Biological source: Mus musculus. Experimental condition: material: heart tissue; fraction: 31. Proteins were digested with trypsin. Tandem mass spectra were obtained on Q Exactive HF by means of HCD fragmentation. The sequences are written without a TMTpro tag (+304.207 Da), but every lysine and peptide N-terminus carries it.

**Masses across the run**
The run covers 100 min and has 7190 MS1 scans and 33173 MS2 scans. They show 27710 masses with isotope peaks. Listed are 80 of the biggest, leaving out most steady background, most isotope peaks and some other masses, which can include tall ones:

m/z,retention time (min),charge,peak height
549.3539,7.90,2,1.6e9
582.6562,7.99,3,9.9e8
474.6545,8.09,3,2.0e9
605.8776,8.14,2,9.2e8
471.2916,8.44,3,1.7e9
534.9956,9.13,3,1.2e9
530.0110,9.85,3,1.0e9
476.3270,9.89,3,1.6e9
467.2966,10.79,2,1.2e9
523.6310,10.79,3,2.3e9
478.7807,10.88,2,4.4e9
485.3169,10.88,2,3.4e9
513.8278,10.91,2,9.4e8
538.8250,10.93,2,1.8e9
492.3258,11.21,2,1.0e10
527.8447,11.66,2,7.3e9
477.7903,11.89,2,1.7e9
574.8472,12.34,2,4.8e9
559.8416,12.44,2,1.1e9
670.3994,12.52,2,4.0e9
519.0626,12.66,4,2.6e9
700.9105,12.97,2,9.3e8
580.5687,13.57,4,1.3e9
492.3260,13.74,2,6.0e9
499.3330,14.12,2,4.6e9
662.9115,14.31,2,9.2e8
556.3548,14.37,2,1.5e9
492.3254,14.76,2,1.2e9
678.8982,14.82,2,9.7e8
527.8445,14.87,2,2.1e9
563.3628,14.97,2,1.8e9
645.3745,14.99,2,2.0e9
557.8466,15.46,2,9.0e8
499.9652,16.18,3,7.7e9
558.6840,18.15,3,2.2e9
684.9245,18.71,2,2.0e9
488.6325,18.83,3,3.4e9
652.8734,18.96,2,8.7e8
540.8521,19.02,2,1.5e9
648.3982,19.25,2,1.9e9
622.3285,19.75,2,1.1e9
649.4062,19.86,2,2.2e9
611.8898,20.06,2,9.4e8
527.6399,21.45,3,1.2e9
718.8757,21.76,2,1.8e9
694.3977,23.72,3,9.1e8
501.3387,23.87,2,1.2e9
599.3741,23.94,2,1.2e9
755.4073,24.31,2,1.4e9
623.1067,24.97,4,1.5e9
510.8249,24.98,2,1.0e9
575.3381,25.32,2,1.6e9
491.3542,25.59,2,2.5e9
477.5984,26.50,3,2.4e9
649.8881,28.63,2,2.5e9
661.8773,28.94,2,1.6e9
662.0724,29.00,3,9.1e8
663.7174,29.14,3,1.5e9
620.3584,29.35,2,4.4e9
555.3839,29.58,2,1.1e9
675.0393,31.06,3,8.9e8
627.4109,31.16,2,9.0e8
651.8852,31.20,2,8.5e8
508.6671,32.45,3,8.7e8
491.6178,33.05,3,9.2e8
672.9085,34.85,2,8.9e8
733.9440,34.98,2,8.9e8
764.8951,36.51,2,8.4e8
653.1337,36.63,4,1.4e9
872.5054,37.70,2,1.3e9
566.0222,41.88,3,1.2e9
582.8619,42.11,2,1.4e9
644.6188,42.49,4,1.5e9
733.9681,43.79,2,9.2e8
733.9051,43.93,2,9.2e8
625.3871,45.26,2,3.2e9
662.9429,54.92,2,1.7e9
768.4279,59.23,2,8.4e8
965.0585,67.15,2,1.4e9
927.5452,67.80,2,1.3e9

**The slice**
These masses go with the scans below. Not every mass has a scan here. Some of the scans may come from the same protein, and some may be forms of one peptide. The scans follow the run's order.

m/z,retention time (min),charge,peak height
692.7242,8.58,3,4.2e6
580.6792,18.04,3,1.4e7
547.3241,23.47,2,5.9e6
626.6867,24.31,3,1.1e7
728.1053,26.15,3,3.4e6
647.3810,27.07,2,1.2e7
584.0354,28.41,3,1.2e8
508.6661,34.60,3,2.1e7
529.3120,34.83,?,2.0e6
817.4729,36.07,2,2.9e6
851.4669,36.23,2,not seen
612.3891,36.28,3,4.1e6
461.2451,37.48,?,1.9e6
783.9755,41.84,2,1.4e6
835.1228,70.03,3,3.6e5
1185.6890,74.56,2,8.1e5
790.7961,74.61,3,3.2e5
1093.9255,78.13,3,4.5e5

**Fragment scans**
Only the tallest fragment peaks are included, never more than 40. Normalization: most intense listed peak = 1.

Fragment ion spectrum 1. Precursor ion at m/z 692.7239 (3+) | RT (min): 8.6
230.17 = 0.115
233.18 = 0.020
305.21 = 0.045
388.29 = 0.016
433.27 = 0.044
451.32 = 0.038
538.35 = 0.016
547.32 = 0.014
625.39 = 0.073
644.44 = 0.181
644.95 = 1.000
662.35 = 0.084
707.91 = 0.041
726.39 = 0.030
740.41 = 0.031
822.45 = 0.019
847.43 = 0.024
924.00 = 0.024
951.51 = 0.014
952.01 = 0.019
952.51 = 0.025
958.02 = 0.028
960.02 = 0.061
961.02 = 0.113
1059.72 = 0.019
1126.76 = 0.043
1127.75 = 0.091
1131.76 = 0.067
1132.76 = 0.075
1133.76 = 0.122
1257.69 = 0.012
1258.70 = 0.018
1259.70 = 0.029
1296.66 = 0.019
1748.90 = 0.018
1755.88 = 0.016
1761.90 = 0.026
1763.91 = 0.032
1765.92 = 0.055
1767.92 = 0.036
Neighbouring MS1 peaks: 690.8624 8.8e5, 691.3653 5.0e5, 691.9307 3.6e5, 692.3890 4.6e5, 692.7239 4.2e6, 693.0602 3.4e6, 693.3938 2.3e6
Marked peaks: b3 at 662.35 | y3 at 625.39 | cleaved tag at 305.21 | b1 at 433.27 | y8^2 at 707.91 | y1 at 451.32 | y4 at 740.41 | b8^2 at 726.39 | b5 at 847.43 | y10^2 at 822.45 | y2 at 538.35 | b2 at 547.32
Sequence: QNDGQGKDSSK, 99%

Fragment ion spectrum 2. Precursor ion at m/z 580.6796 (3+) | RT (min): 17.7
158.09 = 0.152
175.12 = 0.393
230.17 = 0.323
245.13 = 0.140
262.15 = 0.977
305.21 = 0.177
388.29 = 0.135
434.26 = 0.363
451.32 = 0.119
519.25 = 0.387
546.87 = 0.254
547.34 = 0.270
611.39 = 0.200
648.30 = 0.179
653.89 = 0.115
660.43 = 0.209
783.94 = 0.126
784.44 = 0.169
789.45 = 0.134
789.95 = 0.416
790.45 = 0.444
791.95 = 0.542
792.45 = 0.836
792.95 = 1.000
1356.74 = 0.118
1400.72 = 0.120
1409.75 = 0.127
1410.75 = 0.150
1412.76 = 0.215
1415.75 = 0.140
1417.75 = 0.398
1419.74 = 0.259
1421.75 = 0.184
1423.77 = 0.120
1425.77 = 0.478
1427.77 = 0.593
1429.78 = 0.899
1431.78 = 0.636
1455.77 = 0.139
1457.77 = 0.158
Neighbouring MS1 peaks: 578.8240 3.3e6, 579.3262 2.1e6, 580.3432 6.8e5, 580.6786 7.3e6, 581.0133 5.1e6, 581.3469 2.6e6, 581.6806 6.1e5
Marked peaks: y2 at 262.15 | y1 at 175.12 | y4 at 519.25 | b1 at 434.26 | b2 at 547.34 | b4^2 at 546.87 | b3 at 660.43 | b5^2 at 611.39 | y5 at 648.30 | cleaved tag at 305.21 | y1-NH3 at 158.09 | y2-NH3 at 245.13 | y8^2 at 653.89
Sequence: EILKEQESR, 99%

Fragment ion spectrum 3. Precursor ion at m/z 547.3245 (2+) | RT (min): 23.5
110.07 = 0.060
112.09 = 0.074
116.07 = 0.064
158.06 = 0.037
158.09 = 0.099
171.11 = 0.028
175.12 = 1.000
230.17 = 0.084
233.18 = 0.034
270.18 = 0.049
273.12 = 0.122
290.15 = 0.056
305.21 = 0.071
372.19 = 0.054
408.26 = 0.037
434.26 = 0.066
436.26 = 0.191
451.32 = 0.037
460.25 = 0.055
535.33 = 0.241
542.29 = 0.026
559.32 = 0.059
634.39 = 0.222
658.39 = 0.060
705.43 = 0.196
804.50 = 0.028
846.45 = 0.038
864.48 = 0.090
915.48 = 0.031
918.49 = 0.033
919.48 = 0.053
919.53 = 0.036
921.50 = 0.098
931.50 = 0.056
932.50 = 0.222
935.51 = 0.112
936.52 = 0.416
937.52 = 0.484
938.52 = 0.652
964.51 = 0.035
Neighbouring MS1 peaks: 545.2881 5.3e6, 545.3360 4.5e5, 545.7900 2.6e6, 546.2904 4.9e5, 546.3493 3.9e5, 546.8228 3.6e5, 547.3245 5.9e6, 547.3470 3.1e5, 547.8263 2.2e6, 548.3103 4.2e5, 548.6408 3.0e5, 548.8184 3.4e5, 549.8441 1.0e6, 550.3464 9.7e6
Marked peaks: y1 at 175.12 | b2 at 535.33 | b3 at 634.39 | b4 at 705.43 | b1 at 436.26 | y2-NH3 at 273.12 | y1-NH3 at 158.09 | imm R-NH3 at 112.09 | cleaved tag at 305.21 | y6 at 658.39 | y5 at 559.32 | y2 at 290.15 | y4 at 460.25 | y3-NH3 at 372.19 | VVA internal at 270.18 | a1 at 408.26 | b6 at 919.53 | b5 at 804.50 | VA internal at 171.11 | y5-NH3 at 542.29
Sequence: MVVAVDR, 99%

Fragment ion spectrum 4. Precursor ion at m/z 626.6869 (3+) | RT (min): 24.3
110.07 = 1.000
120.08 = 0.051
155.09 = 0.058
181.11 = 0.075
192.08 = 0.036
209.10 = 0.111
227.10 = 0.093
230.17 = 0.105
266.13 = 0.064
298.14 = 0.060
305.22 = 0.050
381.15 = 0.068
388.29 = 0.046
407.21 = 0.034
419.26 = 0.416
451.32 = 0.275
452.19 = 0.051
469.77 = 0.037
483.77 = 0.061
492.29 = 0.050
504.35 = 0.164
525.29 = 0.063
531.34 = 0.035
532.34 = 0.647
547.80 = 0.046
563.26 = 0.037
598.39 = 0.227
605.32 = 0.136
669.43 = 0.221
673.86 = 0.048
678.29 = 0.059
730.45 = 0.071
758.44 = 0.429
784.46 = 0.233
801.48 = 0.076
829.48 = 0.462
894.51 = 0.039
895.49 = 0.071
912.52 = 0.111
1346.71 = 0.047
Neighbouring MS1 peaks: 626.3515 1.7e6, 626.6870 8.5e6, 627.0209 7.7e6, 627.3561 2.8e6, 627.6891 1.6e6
Marked peaks: imm H at 110.07 | b2 at 532.34 | b5 at 829.48 | b4 at 758.44 | b1 at 419.26 | y1 at 451.32 | y4 at 784.46 | y2 at 598.39 | y3 at 669.43 | a2 at 504.35 | b8^2 at 605.32 | AH internal at 209.10 | y5 at 912.52 | PE internal at 227.10 | a5 at 801.48 | AH-CO internal at 181.11 | a4 at 730.45 | y5-NH3 at 895.49 | HQD internal at 381.15 | HQ internal at 266.13 | y6^2 at 525.29 | b6^2 at 483.77 | PEA internal at 298.14 | PEAHQD internal at 678.29 | imm F at 120.08 | AHQD internal at 452.19 | cleaved tag at 305.22 | y9^2 at 673.86 | y9 at 1346.71 | b7^2 at 547.80 | y5-H2O at 894.51 | PEAHQ internal at 563.26
Sequence: NIPEAHQDAFK, 99%

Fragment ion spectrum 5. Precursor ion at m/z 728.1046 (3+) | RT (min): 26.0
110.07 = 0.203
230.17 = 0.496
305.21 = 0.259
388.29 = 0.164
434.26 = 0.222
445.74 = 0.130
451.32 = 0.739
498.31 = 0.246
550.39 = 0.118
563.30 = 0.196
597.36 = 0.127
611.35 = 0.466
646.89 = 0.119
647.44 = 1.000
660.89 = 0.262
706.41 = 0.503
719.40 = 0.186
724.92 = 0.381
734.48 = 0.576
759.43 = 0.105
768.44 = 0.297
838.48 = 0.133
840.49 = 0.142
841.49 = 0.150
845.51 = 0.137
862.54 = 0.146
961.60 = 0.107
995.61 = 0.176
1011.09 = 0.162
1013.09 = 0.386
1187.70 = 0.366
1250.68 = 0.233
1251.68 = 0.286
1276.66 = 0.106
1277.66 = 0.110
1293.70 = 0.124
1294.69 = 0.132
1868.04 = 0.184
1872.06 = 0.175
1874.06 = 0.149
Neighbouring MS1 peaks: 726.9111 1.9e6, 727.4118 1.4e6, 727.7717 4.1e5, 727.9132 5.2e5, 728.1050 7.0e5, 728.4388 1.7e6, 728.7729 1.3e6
Marked peaks: y3 at 647.44 | y1 at 451.32 | y4 at 734.48 | b5^2 at 611.35 | b7^2 at 724.92 | y8 at 1187.70 | b8^2 at 768.44 | b6^2 at 660.89 | cleaved tag at 305.21 | b3^2 at 498.31 | b1 at 434.26 | b2 at 563.30 | b3 at 995.61 | y5 at 862.54 | y5-NH3 at 845.51 | y2 at 550.39 | y6 at 961.60 | b8-H2O^2 at 759.43
Sequence: EEKPEVQSPVK, 99%

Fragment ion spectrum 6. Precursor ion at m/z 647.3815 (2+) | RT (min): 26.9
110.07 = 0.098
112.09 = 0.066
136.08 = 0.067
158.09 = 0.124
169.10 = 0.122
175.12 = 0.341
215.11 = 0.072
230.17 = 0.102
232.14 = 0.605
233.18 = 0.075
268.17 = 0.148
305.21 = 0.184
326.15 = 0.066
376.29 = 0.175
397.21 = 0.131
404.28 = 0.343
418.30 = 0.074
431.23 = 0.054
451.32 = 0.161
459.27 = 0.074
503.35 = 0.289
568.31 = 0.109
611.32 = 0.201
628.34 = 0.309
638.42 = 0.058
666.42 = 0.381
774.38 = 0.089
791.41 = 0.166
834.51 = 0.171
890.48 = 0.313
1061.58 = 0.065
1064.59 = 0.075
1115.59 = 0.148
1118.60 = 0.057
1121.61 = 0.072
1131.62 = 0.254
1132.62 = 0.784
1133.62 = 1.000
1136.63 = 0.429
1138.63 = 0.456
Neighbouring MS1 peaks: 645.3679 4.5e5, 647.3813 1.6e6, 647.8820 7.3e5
Marked peaks: y2 at 232.14 | b3 at 666.42 | b1 at 404.28 | y1 at 175.12 | y8 at 890.48 | y6 at 628.34 | b2 at 503.35 | y6-NH3 at 611.32 | cleaved tag at 305.21 | a1 at 376.29 | b5 at 834.51 | y7 at 791.41 | PAV internal at 268.17 | PAVE internal at 397.21 | y1-NH3 at 158.09 | PA internal at 169.10 | y7-NH3 at 774.38 | y2-NH3 at 215.11 | imm Y at 136.08 | imm R-NH3 at 112.09 | a3 at 638.42 | VYPA internal at 431.23
Sequence: VVYPAVEGR, 99%

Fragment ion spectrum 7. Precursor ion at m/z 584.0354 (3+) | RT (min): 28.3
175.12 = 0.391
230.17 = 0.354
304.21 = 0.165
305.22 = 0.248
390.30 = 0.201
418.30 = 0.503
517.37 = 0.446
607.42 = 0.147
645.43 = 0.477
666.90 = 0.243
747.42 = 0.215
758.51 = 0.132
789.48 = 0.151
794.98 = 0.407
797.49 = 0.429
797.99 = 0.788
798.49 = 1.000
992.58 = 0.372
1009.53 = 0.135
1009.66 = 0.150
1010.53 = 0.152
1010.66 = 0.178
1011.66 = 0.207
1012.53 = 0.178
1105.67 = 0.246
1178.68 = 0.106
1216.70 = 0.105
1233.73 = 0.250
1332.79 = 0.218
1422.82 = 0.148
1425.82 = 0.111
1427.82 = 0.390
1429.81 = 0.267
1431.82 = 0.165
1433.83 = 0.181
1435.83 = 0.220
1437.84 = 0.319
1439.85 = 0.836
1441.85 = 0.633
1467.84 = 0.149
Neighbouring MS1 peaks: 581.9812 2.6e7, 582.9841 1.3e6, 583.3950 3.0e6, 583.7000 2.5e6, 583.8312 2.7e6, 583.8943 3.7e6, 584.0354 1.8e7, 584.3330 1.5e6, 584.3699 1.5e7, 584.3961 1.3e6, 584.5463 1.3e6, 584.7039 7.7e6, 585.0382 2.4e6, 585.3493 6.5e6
Marked peaks: b1 at 418.30 | b3 at 645.43 | b2 at 517.37 | y1 at 175.12 | y6 at 992.58 | y8 at 1233.73 | cleaved tag at 305.22 | y7 at 1105.67 | y9^2 at 666.90 | y9 at 1332.79 | a1 at 390.30 | y2^2 at 304.21 | y2 at 607.42 | b4 at 758.51 | y8-NH3 at 1216.70
Sequence: LVQLGQAEKR, 99%

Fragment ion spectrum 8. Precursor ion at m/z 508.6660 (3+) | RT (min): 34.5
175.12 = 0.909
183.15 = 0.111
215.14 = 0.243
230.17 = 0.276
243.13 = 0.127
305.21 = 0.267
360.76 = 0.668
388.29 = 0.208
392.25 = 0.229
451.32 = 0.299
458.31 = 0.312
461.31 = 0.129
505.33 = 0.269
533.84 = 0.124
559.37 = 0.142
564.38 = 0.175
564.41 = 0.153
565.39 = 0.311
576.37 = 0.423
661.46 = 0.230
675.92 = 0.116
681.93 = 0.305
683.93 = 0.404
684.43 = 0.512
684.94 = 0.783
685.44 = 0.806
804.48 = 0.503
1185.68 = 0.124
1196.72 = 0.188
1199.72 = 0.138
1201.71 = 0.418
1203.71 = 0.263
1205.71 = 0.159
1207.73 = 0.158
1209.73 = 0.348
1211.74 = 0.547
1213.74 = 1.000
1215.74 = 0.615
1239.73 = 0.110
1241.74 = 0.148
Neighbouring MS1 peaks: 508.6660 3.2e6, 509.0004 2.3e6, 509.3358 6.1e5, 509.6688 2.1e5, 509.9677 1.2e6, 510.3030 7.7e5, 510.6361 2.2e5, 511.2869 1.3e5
Marked peaks: y1 at 175.12 | y3^2 at 360.76 | b5 at 804.48 | b3 at 576.37 | b2 at 505.33 | cleaved tag at 305.21 | b1 at 392.25
Sequence: SLALDLKR, 99%

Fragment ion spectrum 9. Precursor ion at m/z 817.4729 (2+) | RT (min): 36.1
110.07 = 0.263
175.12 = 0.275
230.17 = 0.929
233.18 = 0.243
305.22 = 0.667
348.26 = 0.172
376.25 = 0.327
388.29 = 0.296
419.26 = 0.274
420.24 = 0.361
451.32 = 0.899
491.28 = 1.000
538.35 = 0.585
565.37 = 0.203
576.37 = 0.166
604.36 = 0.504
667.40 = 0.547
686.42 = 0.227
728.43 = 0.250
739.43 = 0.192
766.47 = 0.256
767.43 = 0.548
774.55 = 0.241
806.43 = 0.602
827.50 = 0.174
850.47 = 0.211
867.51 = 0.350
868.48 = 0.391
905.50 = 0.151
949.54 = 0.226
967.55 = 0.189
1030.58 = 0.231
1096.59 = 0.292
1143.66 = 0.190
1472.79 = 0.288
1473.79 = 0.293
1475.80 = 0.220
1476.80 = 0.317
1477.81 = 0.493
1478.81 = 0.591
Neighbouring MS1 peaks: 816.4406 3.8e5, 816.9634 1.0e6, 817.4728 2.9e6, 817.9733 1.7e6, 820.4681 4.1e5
Marked peaks: b2 at 491.28 | y1 at 451.32 | cleaved tag at 305.22 | y2 at 538.35 | b4 at 767.43 | y3 at 667.40 | b3 at 604.36 | b5 at 868.48 | y5 at 867.51 | b1 at 376.25 | b7 at 1096.59 | y4 at 766.47 | y6 at 1030.58 | b6-H2O at 949.54 | b5-H2O at 850.47 | a4 at 739.43 | y7 at 1143.66 | b6 at 967.55 | a1 at 348.26 | a3 at 576.37
Sequence: ADLYTVESK, 99%
Probable co-eluting peptide: DGLTDVYNK [z=2] - y2 at 565.37 | y3 at 728.43 | b5 at 806.43 | y4 at 827.50 | b6 at 905.50

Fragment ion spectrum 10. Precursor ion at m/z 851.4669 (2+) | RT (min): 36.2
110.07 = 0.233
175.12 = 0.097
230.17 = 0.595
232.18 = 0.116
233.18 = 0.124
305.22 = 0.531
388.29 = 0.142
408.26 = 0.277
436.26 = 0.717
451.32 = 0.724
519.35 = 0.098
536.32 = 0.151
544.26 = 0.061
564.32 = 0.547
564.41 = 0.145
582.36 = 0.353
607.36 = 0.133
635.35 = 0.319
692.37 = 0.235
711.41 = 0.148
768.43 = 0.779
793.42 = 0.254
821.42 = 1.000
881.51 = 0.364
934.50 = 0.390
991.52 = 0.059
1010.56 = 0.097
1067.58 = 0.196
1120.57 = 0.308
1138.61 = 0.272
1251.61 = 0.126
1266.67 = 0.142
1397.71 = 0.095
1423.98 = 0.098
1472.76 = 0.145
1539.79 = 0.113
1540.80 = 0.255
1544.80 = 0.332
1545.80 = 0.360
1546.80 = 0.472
Marked peaks: b5 at 821.42 | y4 at 768.43 | y1 at 451.32 | b1 at 436.26 | b2 at 564.32 | cleaved tag at 305.22 | b6 at 934.50 | y5 at 881.51 | y2 at 582.36 | b3 at 635.35 | b8 at 1120.57 | a1 at 408.26 | y8 at 1138.61 | a5 at 793.42 | b4 at 692.37 | y7 at 1067.58 | a2 at 536.32 | y3 at 711.41 | y9 at 1266.67 | a3 at 607.36 | b9 at 1251.61 | y6 at 1010.56 | b7 at 991.52
Sequence: MQAGEIGEMK, 99%

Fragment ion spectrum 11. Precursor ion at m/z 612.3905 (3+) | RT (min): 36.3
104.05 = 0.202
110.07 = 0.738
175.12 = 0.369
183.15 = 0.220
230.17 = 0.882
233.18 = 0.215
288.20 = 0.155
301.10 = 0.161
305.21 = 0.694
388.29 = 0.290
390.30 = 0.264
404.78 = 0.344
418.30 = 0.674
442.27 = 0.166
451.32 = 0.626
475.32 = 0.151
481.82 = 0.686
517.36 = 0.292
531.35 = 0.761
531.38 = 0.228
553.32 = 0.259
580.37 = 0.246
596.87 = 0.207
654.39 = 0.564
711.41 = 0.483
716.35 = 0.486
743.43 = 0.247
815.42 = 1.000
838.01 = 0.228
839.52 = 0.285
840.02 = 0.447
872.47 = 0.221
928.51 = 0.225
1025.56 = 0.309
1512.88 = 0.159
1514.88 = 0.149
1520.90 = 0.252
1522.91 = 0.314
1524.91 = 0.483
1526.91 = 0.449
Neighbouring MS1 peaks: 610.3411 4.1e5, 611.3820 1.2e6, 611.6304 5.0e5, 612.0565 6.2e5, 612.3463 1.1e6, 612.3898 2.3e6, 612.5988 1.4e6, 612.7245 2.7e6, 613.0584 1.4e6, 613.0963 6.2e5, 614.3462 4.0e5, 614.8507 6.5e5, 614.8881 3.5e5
Marked peaks: cleaved tag at 305.21 | b1 at 418.30 | y1 at 451.32 | a1 at 390.30 | y3 at 743.43 | y2 at 580.37 | b2 at 531.38 | y4 at 872.47
Sequence: LLKEYEK, 99%

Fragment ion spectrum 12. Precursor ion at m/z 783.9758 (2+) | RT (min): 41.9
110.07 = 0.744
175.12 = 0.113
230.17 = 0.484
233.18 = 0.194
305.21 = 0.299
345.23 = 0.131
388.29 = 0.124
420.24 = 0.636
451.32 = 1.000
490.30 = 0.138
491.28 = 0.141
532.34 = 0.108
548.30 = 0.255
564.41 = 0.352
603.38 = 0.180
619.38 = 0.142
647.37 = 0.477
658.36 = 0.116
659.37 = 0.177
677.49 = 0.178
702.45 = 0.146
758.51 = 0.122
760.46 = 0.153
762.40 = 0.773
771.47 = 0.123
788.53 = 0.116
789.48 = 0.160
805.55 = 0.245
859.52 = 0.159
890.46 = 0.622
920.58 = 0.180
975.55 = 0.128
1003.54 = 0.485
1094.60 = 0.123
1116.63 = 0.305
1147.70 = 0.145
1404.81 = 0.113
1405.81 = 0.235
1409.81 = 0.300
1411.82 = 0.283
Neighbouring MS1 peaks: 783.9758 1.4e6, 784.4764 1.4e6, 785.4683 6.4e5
Marked peaks: y1 at 451.32 | b5 at 762.40 | b1 at 420.24 | b6 at 890.46 | b7 at 1003.54 | b4 at 647.37 | y2 at 564.41 | b8 at 1116.63 | cleaved tag at 305.21 | b3 at 548.30 | y4 at 805.55 | y5 at 920.58 | y3 at 677.49 | y8 at 1147.70 | a4 at 619.38 | b2 at 491.28 | a7 at 975.55 | y4-NH3 at 788.53
Sequence: DAGVDQLIK, 99%

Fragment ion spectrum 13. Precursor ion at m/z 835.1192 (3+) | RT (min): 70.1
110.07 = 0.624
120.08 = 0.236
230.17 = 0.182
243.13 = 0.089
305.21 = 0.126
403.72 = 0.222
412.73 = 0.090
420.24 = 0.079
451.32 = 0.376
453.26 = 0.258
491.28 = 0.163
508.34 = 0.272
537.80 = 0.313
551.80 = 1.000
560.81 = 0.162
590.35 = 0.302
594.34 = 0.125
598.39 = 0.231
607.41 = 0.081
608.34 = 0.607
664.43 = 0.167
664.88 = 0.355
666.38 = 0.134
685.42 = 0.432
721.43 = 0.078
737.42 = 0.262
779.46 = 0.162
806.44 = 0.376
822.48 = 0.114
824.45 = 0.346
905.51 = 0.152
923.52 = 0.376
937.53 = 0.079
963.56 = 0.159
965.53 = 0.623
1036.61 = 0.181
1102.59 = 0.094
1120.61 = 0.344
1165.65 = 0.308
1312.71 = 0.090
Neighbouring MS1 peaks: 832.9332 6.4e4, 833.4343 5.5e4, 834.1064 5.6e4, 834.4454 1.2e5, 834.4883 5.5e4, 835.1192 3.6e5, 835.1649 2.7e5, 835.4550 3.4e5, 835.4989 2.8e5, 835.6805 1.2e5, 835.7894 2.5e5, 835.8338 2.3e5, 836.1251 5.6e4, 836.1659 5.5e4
Marked peaks: y7-H2O^2 at 551.80 | imm H at 110.07 | y3 at 685.42 | y1 at 451.32 | b5-H2O at 806.44 | b6 at 923.52 | b5 at 824.45 | y7 at 1120.61 | b8 at 1165.65 | b3 at 590.35 | b4 at 737.42 | imm F at 120.08 | y2 at 598.39 | b7 at 1036.61 | b2 at 491.28 | y7^2 at 560.81 | b6-H2O at 905.51 | cleaved tag at 305.21 | y4 at 822.48 | y7-H2O at 1102.59 | b9 at 1312.71 | LE internal at 243.13
Sequence: GEVFSVLEFAPSNHSFK, 90%

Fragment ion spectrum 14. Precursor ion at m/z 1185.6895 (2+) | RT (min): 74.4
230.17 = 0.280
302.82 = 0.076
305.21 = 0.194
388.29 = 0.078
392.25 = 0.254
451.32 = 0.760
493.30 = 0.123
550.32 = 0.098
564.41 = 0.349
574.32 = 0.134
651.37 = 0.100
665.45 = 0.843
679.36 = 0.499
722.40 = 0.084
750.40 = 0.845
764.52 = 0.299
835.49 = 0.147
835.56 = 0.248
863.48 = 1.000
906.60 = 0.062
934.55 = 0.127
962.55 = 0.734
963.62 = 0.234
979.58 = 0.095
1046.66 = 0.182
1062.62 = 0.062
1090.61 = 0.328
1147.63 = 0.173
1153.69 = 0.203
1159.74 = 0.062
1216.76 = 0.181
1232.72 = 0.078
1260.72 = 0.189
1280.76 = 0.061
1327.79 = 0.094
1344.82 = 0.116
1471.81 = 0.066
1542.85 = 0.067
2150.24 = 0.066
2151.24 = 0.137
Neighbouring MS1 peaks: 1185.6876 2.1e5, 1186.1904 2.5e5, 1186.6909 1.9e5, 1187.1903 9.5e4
Marked peaks: b6 at 863.48 | b5 at 750.40 | y3 at 665.45 | y1 at 451.32 | b7 at 962.55 | b4 at 679.36 | y2 at 564.41 | b8 at 1090.61 | y4 at 764.52 | b1 at 392.25 | y5 at 835.56 | y7 at 963.62 | precursor-CH4SO^2 at 1153.69 | cleaved tag at 305.21 | b10 at 1260.72 | y8-CH4SO at 1046.66 | y10-CH4SO at 1216.76 | b9 at 1147.63 | a6 at 835.49 | a7 at 934.55 | b2 at 493.30 | y11-CH4SO at 1344.82 | a4 at 651.37 | b3 at 550.32 | a5 at 722.40 | a10 at 1232.72 | b14-CH4SO at 1542.85 | b13-CH4SO at 1471.81 | a8 at 1062.62 | y6 at 906.60 | y9-CH4SO at 1159.74 | y10 at 1280.76
Sequence: STGEALVQGLM(+15.99)GAAVTLK, 99%

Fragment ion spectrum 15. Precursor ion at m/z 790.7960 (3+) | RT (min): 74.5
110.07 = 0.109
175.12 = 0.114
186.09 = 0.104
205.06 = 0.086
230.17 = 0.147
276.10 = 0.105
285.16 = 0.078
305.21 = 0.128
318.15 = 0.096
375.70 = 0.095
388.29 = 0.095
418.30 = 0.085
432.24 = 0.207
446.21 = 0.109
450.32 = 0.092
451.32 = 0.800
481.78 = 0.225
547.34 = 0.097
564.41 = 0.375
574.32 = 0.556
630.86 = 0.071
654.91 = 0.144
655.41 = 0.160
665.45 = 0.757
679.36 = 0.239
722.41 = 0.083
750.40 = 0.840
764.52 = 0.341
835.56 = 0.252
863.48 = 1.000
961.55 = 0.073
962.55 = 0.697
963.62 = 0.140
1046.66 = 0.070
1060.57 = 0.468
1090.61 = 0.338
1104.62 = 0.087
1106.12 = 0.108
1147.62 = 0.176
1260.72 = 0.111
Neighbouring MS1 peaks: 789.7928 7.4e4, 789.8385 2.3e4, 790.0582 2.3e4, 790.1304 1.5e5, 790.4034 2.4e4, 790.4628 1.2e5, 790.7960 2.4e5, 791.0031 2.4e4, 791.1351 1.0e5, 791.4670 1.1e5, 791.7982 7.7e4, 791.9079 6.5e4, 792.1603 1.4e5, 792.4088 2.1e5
Same neutral mass as scan 14, at another charge and at about the same time. Shared peaks include scan 14's b9, b10, y1, y2, y3, y4, y5 and y7.
Marked peaks: b6 at 863.48 | b5 at 750.40 | y1 at 451.32 | y3 at 665.45 | b7 at 962.55 | y2 at 564.41 | y4 at 764.52 | b8 at 1090.61 | y5 at 835.56 | b4 at 679.36 | b9 at 1147.62 | y7 at 963.62 | cleaved tag at 305.21 | b10 at 1260.72 | QGLM(+15.99) internal at 446.21 | M(+15.99)GA internal at 276.10 | QG internal at 186.09 | GLM(+15.99) internal at 318.15 | M(+15.99)G internal at 205.06 | VQG internal at 285.16 | y8-CH4SO at 1046.66
Sequence: STGEALVQGLM(+15.99)GAAVTLK, 99%

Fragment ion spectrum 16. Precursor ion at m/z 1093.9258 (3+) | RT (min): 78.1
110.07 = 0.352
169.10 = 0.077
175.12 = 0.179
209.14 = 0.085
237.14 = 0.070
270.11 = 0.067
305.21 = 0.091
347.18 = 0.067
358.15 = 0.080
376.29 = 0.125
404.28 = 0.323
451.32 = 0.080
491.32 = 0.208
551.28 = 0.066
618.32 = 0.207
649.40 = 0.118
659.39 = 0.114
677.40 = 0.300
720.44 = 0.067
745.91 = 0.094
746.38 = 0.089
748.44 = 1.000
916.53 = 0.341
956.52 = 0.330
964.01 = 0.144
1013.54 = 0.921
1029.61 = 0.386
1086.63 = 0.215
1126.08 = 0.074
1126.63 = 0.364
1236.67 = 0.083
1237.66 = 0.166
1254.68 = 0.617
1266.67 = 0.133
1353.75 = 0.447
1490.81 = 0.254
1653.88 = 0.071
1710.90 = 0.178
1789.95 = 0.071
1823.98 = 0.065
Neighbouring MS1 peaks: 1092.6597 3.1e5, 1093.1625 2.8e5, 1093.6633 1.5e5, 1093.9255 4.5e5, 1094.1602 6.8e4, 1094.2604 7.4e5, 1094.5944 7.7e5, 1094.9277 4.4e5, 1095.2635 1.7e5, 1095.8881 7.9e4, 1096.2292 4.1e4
Marked peaks: b4 at 748.44 | y10 at 1013.54 | y12 at 1254.68 | y13 at 1353.75 | b7 at 1029.61 | y11 at 1126.63 | imm H at 110.07 | b6 at 916.53 | y9 at 956.52 | b1 at 404.28 | b3 at 677.40 | y14 at 1490.81 | b8 at 1086.63 | b2 at 491.32 | y6 at 618.32 | y1 at 175.12 | y16 at 1710.90 | y12-NH3 at 1237.66 | b16^2 at 964.01 | y25^2 at 1266.67 | a1 at 376.29 | a3 at 649.40 | b3-H2O at 659.39 | y14^2 at 745.91 | cleaved tag at 305.21 | y7 at 746.38 | HV-CO internal at 209.14 | y12-H2O at 1236.67 | GYH internal at 358.15 | AP internal at 169.10 | y22^2 at 1126.08 | b15 at 1789.95 | y15 at 1653.88 | HV internal at 237.14 | GPD internal at 270.11 | a4 at 720.44 | PALGPD internal at 551.28 | y17 at 1823.98
Sequence: VSWAPALGPDSALGYHVQLGPLQGGSLER, 99%

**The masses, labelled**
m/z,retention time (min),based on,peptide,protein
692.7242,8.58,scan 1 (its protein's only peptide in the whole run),QNDGQGKDSSK,Eprs1 (rests on one peptide)
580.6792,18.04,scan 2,EILKEQESR,Park7
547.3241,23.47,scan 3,MVVAVDR,Mylk3
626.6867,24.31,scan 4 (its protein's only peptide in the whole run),NIPEAHQDAFK,Yme1l1 (rests on one peptide)
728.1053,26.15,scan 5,EEKPEVQSPVK,Ube2o
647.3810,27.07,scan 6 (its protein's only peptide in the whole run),VVYPAVEGR,Nt5e (rests on one peptide)
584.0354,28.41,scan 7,LVQLGQAEKR,Coq9
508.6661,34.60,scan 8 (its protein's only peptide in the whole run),SLALDLKR,Amacr (rests on one peptide)
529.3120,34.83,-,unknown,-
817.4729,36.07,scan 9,ADLYTVESK,Nit2
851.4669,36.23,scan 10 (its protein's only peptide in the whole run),MQAGEIGEMK,Ybx3 (rests on one peptide)
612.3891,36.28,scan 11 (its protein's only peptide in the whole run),LLKEYEK,Appl1 (rests on one peptide)
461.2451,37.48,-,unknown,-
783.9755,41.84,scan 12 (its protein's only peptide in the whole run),DAGVDQLIK,Pyhin1 (rests on one peptide)
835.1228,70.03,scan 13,GEVFSVLEFAPSNHSFK,Ube2o
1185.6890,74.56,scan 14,STGEALVQGLM(+15.99)GAAVTLK,Coq9
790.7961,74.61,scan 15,STGEALVQGLM(+15.99)GAAVTLK,Coq9
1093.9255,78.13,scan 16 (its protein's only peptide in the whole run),VSWAPALGPDSALGYHVQLGPLQGGSLER,Vwa1 (rests on one peptide)

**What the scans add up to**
- Scans 5 and 13: 2 peptides of (E3-independent) E2 ubiquitin-conjugating enzyme UBE2O (Ube2o, Q6ZPJ3). These scans cover residues 886-896 and 923-939 of its 1288 residues.
- Scans 7, 14 and 15: 2 peptides of Ubiquinone biosynthesis protein COQ9, mitochondrial (Coq9, Q8K1Z0). These scans cover residues 162-171 and 287-304 of its 313 residues.